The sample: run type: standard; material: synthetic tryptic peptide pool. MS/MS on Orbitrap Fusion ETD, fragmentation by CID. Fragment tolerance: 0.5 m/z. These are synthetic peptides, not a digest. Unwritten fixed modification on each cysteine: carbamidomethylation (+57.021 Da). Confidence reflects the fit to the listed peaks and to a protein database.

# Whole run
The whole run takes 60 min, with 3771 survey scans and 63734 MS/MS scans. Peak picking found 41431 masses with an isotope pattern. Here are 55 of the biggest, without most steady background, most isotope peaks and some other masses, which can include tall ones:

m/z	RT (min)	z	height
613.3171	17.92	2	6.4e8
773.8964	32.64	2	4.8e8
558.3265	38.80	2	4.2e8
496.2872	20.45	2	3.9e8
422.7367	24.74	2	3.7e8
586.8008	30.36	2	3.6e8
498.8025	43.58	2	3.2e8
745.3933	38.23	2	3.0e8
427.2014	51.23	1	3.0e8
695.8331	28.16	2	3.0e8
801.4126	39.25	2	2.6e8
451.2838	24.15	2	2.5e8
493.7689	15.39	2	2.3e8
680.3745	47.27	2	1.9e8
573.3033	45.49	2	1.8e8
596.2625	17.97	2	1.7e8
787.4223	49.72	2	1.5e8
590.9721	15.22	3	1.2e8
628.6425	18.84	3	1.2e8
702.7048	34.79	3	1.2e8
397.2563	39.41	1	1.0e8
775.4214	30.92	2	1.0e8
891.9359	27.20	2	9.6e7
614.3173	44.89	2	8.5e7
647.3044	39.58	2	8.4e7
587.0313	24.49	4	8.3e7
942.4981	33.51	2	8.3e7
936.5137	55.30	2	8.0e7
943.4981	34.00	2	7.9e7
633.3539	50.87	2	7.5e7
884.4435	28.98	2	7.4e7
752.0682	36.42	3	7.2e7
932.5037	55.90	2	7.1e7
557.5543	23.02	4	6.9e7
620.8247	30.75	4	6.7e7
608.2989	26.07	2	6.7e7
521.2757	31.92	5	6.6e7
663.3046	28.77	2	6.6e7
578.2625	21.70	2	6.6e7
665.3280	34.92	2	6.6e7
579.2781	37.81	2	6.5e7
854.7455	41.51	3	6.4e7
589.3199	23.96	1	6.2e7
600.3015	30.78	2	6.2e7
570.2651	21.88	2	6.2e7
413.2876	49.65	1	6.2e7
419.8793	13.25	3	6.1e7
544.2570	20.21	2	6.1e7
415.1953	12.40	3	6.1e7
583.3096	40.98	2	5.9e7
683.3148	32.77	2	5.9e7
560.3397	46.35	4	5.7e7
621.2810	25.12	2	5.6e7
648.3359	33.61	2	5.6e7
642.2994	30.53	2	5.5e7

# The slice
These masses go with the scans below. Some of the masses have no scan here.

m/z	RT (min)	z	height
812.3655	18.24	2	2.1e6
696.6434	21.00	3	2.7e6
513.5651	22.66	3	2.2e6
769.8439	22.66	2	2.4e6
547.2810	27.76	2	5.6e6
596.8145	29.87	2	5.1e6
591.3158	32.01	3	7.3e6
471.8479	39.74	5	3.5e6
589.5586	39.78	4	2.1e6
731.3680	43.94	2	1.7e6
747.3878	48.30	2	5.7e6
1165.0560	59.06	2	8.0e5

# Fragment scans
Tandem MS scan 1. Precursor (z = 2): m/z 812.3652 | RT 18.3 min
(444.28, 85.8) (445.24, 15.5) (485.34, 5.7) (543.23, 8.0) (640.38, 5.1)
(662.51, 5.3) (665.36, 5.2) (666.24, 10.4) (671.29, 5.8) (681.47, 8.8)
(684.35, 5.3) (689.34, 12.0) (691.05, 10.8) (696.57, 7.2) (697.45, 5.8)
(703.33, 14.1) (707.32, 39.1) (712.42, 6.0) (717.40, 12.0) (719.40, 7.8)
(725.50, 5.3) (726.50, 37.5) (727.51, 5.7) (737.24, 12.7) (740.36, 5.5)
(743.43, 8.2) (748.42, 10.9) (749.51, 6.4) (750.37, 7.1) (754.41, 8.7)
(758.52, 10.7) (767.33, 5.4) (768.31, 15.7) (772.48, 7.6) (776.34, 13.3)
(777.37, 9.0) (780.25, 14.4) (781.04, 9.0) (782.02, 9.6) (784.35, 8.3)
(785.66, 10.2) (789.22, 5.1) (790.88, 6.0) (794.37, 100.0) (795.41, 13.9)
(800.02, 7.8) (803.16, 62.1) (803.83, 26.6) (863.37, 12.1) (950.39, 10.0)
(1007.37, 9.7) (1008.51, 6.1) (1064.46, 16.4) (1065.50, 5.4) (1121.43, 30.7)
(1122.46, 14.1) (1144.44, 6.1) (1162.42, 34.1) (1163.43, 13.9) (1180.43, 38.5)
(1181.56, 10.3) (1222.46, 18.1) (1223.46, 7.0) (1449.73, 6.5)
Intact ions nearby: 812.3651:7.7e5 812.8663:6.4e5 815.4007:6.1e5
Interpretation: TAAGTTGGGSCCVPTAR (prob. 0.99)
Peak identities: 444.28 y(4), 445.24 y(4) iso1, 485.34 b(6)-H2O, 662.51 y(13)++, 691.05 y(14)++, 703.33 y(6), 717.40 y(15)-H2O++, 726.50 y(15)++, 803.16 parent-H2O++, 863.37 y(7), 950.39 y(8), 1007.37 y(9), 1008.51 y(9) iso1, 1064.46 y(10), 1065.50 y(10) iso1, 1121.43 y(11), 1122.46 y(11) iso1, 1162.42 b(13)-H2O, 1163.43 b(13)-H2O iso1, 1180.43 b(13), 1181.56 b(13) iso1, 1222.46 y(12), 1223.46 y(12) iso1, 1449.73 b(16)

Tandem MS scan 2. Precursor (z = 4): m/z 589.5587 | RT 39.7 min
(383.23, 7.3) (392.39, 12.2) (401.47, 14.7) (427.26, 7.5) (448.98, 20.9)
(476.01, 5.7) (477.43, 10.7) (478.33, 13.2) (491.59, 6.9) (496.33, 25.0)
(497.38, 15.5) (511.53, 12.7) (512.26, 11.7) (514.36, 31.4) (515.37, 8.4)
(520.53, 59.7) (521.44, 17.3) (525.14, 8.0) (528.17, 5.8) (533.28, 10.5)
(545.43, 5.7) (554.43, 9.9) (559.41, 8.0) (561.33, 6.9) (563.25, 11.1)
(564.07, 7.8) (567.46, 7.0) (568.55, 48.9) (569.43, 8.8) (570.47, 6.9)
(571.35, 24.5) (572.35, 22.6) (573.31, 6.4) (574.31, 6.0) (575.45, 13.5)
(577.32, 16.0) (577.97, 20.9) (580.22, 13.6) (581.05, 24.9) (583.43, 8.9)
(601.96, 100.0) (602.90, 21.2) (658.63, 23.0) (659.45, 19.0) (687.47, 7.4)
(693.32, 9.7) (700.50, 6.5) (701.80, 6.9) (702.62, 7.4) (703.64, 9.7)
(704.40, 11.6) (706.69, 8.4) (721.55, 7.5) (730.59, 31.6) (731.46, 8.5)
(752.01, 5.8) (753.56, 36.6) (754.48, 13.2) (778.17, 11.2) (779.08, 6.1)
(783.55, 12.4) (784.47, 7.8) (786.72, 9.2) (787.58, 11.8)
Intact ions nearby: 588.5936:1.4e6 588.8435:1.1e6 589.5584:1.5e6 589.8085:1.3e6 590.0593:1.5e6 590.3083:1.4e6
Interpretation: HTFHFLLGSIYGECPVPKPR (prob. 0.99)
Peak identities: 392.39 b(6)++, 448.98 b(7)++, 477.43 b(8)++, 520.53 y(9)++ or b(9)++, 568.55 b(10)-H2O++, 577.32 b(10)++, 601.96 y(10)++, 687.47 b(12)++, 730.59 y(13)++, 752.01 b(13)++

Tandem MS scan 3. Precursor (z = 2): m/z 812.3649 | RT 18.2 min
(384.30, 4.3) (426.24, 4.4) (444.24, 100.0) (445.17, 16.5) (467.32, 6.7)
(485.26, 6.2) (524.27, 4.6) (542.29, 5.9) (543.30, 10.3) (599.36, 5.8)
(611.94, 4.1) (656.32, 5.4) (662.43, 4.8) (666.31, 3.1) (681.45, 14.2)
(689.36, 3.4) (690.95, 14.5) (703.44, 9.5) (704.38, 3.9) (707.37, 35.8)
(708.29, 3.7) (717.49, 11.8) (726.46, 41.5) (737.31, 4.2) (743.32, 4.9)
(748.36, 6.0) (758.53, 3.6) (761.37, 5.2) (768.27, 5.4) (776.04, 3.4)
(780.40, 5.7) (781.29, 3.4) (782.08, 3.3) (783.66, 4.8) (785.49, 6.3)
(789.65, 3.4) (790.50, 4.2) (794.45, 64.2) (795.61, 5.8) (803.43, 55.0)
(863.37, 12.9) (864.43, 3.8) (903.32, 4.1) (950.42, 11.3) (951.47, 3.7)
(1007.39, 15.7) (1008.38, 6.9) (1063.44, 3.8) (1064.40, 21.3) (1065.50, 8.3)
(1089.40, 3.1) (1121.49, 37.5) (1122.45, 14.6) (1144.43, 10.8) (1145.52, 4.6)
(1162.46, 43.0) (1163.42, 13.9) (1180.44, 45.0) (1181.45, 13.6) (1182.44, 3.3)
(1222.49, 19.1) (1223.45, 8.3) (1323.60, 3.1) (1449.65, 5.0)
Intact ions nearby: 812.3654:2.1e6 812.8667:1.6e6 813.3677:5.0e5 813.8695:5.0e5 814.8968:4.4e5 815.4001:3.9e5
The same precursor as scan 1 and at about the same time. The peaks in common include that scan's y(8), y(9), y(10), y(11), y(12), y(13)++, y(14)++ and y(15)++.
Interpretation: TAAGTTGGGSCCVPTAR (prob. 0.99)
Peak identities: 384.30 b(5)-H2O, 426.24 y(4)-H2O, 444.24 y(4), 445.17 y(4) iso1, 485.26 b(6)-H2O, 542.29 b(7)-H2O, 543.30 y(5), 599.36 b(8)-H2O, 611.94 y(12)++, 656.32 b(9)-H2O, 662.43 y(13)++, 690.95 y(14)++, 703.44 y(6), 704.38 y(6) iso1, 717.49 y(15)-H2O++, 726.46 y(15)++, 743.32 b(10)-H2O, 761.37 b(10), 803.43 parent-H2O++, 863.37 y(7), 864.43 y(7) iso1, 903.32 b(11)-H2O, 950.42 y(8), 951.47 y(8) iso1, 1007.39 y(9), 1008.38 y(9) iso1, 1063.44 b(12)-H2O, 1064.40 y(10), 1065.50 y(10) iso1, 1121.49 y(11), 1122.45 y(11) iso1, 1162.46 b(13)-H2O, 1163.42 b(13)-H2O iso1, 1180.44 b(13), 1181.45 b(13) iso1, 1222.49 y(12), 1223.45 y(12) iso1, 1323.60 y(13), 1449.65 b(16)

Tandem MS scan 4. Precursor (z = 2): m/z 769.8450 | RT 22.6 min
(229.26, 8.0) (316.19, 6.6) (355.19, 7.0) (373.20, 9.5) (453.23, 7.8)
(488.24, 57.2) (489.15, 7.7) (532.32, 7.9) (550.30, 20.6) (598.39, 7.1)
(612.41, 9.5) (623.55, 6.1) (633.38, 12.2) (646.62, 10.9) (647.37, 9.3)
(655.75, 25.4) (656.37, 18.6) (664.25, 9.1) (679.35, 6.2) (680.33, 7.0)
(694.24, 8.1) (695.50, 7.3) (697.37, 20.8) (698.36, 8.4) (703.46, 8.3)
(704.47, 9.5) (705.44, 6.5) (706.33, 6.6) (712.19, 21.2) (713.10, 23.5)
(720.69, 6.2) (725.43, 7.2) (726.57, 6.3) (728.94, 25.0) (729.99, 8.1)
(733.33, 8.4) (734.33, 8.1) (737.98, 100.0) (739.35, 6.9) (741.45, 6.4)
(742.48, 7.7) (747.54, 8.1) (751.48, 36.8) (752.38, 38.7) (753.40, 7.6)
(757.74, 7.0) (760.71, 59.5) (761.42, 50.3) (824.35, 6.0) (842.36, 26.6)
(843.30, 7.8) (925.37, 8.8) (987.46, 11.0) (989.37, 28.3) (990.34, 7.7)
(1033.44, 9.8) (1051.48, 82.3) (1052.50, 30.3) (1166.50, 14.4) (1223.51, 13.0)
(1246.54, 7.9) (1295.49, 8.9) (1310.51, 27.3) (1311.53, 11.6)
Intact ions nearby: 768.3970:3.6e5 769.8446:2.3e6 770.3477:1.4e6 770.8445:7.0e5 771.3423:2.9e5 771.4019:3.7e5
Interpretation: DKEDPQEM[Oxidation]PHSPL (prob. 0.99)
Peak identities: 229.26 y(2), 316.19 y(3), 355.19 b(3)-H2O, 373.20 b(3), 453.23 y(4), 488.24 b(4), 489.15 b(4) iso1, 532.32 y(5)-H2O, 550.30 y(5), 612.41 b(10)++, 655.75 b(11)++, 679.35 y(6)-H2O, 697.37 y(6), 698.36 y(6) iso1, 703.46 y(12)-H2O++, 704.47 b(12)++, 760.71 parent-H2O++, 824.35 b(7)-H2O, 842.36 b(7), 843.30 b(7) iso1, 989.37 b(8), 990.34 b(8) iso1, 1033.44 y(9)-H2O, 1051.48 y(9), 1052.50 y(9) iso1, 1166.50 y(10), 1223.51 b(10), 1295.49 y(11), 1310.51 b(11), 1311.53 b(11) iso1

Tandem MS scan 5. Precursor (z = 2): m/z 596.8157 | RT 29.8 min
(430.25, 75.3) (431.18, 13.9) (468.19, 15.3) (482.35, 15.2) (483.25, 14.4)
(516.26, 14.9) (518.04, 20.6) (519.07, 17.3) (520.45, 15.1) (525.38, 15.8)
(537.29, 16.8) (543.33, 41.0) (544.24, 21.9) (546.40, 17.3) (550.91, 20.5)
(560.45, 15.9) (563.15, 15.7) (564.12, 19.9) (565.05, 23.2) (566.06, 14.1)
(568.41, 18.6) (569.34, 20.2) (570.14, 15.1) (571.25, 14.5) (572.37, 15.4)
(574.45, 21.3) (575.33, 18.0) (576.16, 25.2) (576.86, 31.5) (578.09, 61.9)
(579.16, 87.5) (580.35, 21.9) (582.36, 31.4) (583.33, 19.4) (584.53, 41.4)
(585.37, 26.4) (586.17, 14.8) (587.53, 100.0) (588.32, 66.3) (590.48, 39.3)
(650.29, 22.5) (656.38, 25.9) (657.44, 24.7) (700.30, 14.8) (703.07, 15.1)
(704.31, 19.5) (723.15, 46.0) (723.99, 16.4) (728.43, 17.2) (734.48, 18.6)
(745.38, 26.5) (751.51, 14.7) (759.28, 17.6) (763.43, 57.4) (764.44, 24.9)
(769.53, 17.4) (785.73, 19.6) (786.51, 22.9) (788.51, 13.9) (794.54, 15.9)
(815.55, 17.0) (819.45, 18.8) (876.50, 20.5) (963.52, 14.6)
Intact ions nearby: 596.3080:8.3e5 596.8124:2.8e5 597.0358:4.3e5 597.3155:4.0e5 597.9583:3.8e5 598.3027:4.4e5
Interpretation: TSQGYILPEGK (prob. 0.99)
Peak identities: 430.25 y(4), 431.18 y(4) iso1, 537.29 b(5), 543.33 y(5), 587.53 parent-H2O++, 650.29 b(6), 656.38 y(6), 745.38 b(7)-H2O, 763.43 b(7), 764.44 b(7) iso1, 819.45 y(7), 876.50 y(8)

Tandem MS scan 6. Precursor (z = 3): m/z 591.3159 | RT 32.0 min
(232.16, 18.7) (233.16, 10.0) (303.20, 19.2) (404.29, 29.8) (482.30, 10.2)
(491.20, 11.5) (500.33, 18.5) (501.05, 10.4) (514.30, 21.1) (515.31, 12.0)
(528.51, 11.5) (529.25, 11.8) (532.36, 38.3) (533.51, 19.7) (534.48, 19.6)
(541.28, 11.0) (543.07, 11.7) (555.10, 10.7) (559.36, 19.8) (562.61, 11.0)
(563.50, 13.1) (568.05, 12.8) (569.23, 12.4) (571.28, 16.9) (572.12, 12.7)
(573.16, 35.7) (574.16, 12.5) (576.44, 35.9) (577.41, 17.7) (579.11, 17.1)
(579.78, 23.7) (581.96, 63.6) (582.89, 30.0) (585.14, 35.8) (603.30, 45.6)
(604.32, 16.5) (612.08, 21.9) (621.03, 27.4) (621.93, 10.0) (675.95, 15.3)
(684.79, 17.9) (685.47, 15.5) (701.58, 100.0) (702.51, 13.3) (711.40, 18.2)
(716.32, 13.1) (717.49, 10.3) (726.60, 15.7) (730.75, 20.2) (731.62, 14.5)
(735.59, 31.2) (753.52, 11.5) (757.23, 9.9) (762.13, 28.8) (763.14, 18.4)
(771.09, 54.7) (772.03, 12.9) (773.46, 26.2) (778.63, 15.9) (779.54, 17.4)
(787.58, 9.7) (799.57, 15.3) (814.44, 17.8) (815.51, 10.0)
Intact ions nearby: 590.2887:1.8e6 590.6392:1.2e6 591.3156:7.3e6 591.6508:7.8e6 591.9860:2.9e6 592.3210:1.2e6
Interpretation: KNTPASASLEGLAQTAGR (prob. 0.99)
Peak identities: 232.16 y(2), 303.20 y(3), 404.29 y(4), 500.33 b(10)++, 514.30 y(5)-H2O, 532.36 y(5), 576.44 b(12)-H2O++, 603.30 y(6), 604.32 y(6) iso1, 621.03 b(13)++, 735.59 b(15)++, 771.09 b(16)++, 773.46 y(8), 799.57 b(17)++

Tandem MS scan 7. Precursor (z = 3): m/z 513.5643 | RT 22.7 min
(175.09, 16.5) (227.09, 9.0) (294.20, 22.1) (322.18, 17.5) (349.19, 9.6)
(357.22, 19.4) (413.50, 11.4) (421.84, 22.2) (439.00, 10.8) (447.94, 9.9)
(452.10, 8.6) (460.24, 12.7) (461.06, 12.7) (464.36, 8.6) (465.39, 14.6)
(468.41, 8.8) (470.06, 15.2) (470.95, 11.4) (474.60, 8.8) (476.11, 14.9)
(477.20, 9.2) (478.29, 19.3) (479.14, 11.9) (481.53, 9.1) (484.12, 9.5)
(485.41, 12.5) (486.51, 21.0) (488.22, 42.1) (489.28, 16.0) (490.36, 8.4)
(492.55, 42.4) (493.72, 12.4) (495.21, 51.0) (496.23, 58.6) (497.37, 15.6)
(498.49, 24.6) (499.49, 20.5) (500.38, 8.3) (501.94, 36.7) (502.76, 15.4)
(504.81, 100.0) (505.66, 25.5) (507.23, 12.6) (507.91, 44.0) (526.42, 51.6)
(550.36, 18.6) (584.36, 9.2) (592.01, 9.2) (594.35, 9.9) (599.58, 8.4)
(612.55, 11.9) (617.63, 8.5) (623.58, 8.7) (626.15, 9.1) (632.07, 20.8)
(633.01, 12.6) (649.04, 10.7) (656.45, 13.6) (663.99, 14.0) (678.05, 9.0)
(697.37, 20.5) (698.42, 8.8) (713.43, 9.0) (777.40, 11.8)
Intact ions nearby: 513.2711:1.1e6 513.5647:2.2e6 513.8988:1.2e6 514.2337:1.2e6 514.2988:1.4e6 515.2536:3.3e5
The same neutral mass as scan 4, at another charge and at about the same time. Recurring here: that scan's b(4), b(10)++, y(5) and y(6).
Interpretation: DKEDPQEM[Oxidation]PHSPL (prob. 0.99)
Peak identities: 349.19 y(6)++, 357.22 b(6)++, 421.84 b(7)++, 488.22 b(4), 489.28 b(4) iso1, 495.21 b(8)++, 507.91 parent-H2O+++, 526.42 y(9)++, 550.36 y(5), 612.55 b(10)++, 697.37 y(6), 698.42 y(6) iso1, 713.43 b(6)

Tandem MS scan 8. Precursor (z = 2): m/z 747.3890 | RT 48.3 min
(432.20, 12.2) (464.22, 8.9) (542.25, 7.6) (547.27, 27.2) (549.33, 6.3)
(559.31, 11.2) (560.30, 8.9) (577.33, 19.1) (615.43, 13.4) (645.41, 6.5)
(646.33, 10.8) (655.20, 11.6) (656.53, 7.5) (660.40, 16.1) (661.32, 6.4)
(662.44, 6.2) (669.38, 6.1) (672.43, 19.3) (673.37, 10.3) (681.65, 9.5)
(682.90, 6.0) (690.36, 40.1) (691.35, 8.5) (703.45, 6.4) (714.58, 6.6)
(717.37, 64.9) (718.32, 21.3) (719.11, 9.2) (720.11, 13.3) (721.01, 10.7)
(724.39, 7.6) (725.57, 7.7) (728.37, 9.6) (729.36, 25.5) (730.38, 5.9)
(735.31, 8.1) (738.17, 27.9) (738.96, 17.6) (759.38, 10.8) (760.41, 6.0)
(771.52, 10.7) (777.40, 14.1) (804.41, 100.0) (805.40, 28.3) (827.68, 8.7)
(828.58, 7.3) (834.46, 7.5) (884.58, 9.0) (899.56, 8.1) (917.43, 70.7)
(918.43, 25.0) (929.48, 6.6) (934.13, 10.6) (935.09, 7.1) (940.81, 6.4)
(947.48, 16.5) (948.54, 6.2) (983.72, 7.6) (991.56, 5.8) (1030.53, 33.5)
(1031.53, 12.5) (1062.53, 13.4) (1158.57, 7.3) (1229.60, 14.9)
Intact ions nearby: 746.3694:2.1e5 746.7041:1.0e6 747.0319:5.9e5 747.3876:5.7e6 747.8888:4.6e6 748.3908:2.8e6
Interpretation: YTAQLLSGLDYLH (prob. 0.99)
Peak identities: 432.20 y(3), 464.22 b(4), 547.27 y(4), 549.33 a(5), 559.31 b(5)-H2O, 577.33 b(5), 615.43 y(11)++, 660.40 y(5), 661.32 y(5) iso1, 672.43 b(6)-H2O, 690.36 b(6), 691.35 b(6) iso1, 717.37 y(6), 718.32 y(6) iso1, 759.38 b(7)-H2O, 777.40 b(7), 804.41 y(7), 805.40 y(7) iso1, 834.46 b(8), 917.43 y(8), 918.43 y(8) iso1, 929.48 b(9)-H2O, 947.48 b(9), 948.54 b(9) iso1, 1030.53 y(9), 1031.53 y(9) iso1, 1062.53 b(10), 1158.57 y(10), 1229.60 y(11)

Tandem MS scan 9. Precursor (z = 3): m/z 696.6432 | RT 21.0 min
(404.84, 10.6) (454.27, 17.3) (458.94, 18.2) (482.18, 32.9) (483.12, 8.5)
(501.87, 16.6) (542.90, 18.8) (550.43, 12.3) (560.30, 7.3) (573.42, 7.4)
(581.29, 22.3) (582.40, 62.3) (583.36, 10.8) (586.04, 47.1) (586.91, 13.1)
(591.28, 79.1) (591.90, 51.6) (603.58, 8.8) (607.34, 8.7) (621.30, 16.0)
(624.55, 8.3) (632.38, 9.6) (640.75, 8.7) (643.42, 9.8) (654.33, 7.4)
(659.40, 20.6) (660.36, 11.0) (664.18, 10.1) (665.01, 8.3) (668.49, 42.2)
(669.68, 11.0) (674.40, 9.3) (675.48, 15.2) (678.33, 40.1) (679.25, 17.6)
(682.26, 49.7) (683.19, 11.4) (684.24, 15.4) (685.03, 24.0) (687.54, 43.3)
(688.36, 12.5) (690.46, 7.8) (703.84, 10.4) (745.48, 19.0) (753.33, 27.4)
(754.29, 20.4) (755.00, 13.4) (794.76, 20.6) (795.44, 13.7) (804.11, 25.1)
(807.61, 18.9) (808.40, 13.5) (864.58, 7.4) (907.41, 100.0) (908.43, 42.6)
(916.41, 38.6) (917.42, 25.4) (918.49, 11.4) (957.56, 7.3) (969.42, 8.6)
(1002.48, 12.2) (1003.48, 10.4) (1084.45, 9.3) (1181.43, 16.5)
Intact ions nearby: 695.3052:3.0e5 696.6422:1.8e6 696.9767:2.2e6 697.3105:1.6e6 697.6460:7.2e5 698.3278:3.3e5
Interpretation: NEHAAVWVPDSEATVCM[Oxidation]R (prob. 0.90)
Peak identities: 404.84 b(7)++, 454.27 b(8)++, 482.18 y(3), 483.12 y(3) iso1, 542.90 y(9)++, 560.30 b(10)++, 581.29 y(4), 582.40 y(10)-H2O++, 591.28 y(10)++, 640.75 y(11)++, 659.40 b(12)-H2O++, 668.49 b(12)++, 682.26 y(5), 683.19 y(5) iso1, 703.84 b(13)++, 745.48 b(14)-H2O++, 753.33 y(6), 804.11 b(15)++, 907.41 b(8), 908.43 b(8) iso1, 957.56 b(17)++, 969.42 y(8), 1084.45 y(9), 1181.43 y(10)

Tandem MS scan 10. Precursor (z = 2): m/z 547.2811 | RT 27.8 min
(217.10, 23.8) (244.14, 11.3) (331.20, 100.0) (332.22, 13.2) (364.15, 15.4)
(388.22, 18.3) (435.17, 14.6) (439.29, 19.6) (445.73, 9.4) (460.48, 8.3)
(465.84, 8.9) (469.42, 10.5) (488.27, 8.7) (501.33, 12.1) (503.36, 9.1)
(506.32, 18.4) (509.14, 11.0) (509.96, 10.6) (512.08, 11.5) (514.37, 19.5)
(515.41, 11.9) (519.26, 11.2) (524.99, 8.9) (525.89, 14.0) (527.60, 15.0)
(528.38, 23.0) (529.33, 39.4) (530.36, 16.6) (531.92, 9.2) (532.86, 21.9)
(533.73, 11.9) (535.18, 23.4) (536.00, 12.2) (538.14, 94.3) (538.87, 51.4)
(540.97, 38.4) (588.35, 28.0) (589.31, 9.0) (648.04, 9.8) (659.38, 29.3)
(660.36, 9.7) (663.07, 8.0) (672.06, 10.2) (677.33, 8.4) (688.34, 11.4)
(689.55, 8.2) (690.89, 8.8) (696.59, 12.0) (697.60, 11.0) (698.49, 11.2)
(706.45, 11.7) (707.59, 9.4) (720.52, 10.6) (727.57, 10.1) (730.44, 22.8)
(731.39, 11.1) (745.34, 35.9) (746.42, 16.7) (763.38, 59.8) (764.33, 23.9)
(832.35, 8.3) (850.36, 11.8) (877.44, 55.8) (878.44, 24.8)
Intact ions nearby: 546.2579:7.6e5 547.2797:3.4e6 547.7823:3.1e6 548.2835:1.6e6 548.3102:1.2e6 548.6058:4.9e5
Interpretation: SEFAASIGSPK (prob. 0.99)
Peak identities: 217.10 b(2), 244.14 y(2), 331.20 y(3), 364.15 b(3), 388.22 y(4), 435.17 b(4), 439.29 y(9)++, 488.27 b(5)-H2O, 501.33 y(5), 506.32 b(5), 538.14 parent-H2O++, 588.35 y(6), 589.31 y(6) iso1, 659.38 y(7), 660.36 y(7) iso1, 688.34 b(7)-H2O, 706.45 b(7), 730.44 y(8), 731.39 y(8) iso1, 745.34 b(8)-H2O, 746.42 b(8)-H2O iso1, 763.38 b(8), 764.33 b(8) iso1, 832.35 b(9)-H2O, 850.36 b(9), 877.44 y(9), 878.44 y(9) iso1

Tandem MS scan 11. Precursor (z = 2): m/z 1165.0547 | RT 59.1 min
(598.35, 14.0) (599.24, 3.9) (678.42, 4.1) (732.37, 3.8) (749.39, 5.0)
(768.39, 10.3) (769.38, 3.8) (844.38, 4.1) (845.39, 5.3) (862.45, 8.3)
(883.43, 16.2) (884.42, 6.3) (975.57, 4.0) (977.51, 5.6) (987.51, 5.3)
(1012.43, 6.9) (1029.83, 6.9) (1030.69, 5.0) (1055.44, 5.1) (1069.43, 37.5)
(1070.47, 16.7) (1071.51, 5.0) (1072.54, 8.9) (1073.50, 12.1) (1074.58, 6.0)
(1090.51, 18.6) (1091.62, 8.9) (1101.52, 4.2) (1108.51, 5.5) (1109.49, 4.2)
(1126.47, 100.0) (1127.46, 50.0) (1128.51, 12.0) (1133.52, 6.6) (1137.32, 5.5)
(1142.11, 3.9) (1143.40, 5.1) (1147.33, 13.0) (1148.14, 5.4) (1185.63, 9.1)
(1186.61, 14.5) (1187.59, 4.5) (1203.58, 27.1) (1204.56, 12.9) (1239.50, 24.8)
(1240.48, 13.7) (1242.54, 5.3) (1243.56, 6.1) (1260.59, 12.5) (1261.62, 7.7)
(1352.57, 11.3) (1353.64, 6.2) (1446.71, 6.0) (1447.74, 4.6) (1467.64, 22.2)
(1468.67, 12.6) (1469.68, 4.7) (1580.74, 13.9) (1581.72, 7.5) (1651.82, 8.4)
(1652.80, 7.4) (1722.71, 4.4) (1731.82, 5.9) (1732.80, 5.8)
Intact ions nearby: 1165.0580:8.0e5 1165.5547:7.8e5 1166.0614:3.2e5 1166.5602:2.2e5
Interpretation: DTYLNAALDLLGGEDGLCQYK (prob. 0.99)
Peak identities: 598.35 y(4), 599.24 y(4) iso1, 678.42 b(6), 732.37 b(7)-NH3, 749.39 b(7), 768.39 y(6), 769.38 y(6) iso1, 844.38 b(8)-H2O, 845.39 b(8)-NH3, 862.45 b(8), 883.43 y(7), 884.42 y(7) iso1, 975.57 y(18)++, 977.51 b(9), 1012.43 y(8), 1069.43 y(9), 1070.47 y(9) iso1, 1072.54 b(10)-H2O, 1073.50 b(10)-NH3, 1074.58 b(10)-NH3 iso1, 1090.51 b(10), 1091.62 b(10) iso1, 1108.51 y(10)-H2O, 1126.47 y(10), 1127.46 y(10) iso1, 1185.63 b(11)-H2O, 1186.61 b(11)-NH3, 1187.59 b(11)-NH3 iso1, 1203.58 b(11), 1204.56 b(11) iso1, 1239.50 y(11), 1240.48 y(11) iso1, 1242.54 b(12)-H2O, 1243.56 b(12)-NH3, 1260.59 b(12), 1261.62 b(12) iso1, 1352.57 y(12), 1353.64 y(12) iso1, 1446.71 b(14), 1447.74 b(14) iso1, 1467.64 y(13), 1468.67 y(13) iso1, 1580.74 y(14), 1581.72 y(14) iso1, 1651.82 y(15), 1652.80 y(15) iso1, 1731.82 b(17), 1732.80 b(17) iso1

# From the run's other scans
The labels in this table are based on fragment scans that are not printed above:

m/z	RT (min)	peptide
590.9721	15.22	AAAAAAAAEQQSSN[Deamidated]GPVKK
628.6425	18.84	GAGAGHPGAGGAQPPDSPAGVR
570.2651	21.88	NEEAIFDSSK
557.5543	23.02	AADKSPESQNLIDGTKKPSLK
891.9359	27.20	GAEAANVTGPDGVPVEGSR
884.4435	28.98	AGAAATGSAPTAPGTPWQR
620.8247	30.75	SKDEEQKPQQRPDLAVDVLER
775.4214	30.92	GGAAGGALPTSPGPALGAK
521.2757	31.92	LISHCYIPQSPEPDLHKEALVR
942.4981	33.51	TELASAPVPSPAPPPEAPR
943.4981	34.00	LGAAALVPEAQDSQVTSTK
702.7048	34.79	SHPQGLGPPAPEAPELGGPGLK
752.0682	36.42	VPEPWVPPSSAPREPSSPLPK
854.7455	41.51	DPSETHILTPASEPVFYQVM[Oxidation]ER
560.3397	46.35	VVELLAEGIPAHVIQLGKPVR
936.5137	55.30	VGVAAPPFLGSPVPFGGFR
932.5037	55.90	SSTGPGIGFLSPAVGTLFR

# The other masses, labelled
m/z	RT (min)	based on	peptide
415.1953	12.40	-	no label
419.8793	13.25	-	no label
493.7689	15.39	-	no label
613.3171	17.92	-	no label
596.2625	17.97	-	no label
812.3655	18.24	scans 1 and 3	TAAGTTGGGSCCVPTAR
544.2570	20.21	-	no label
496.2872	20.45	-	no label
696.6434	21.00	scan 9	NEHAAVWVPDSEATVCM[Oxidation]R
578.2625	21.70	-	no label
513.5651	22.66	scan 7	DKEDPQEM[Oxidation]PHSPL
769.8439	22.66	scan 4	DKEDPQEM[Oxidation]PHSPL
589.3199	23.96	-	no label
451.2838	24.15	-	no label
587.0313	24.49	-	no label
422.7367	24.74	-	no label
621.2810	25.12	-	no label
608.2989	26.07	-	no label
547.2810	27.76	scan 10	SEFAASIGSPK
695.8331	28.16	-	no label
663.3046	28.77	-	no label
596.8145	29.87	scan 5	TSQGYILPEGK
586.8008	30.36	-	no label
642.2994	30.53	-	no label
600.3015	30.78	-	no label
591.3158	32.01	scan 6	KNTPASASLEGLAQTAGR
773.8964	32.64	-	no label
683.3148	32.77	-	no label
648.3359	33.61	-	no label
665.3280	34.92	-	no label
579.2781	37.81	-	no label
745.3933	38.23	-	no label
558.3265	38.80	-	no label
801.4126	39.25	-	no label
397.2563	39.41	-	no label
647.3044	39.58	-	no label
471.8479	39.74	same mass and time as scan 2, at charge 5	HTFHFLLGSIYGECPVPKPR
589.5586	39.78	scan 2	HTFHFLLGSIYGECPVPKPR
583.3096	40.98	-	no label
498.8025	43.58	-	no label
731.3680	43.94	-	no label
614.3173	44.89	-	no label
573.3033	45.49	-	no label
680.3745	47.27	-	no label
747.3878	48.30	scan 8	YTAQLLSGLDYLH
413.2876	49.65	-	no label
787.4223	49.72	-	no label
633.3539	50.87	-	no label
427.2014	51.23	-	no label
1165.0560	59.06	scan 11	DTYLNAALDLLGGEDGLCQYK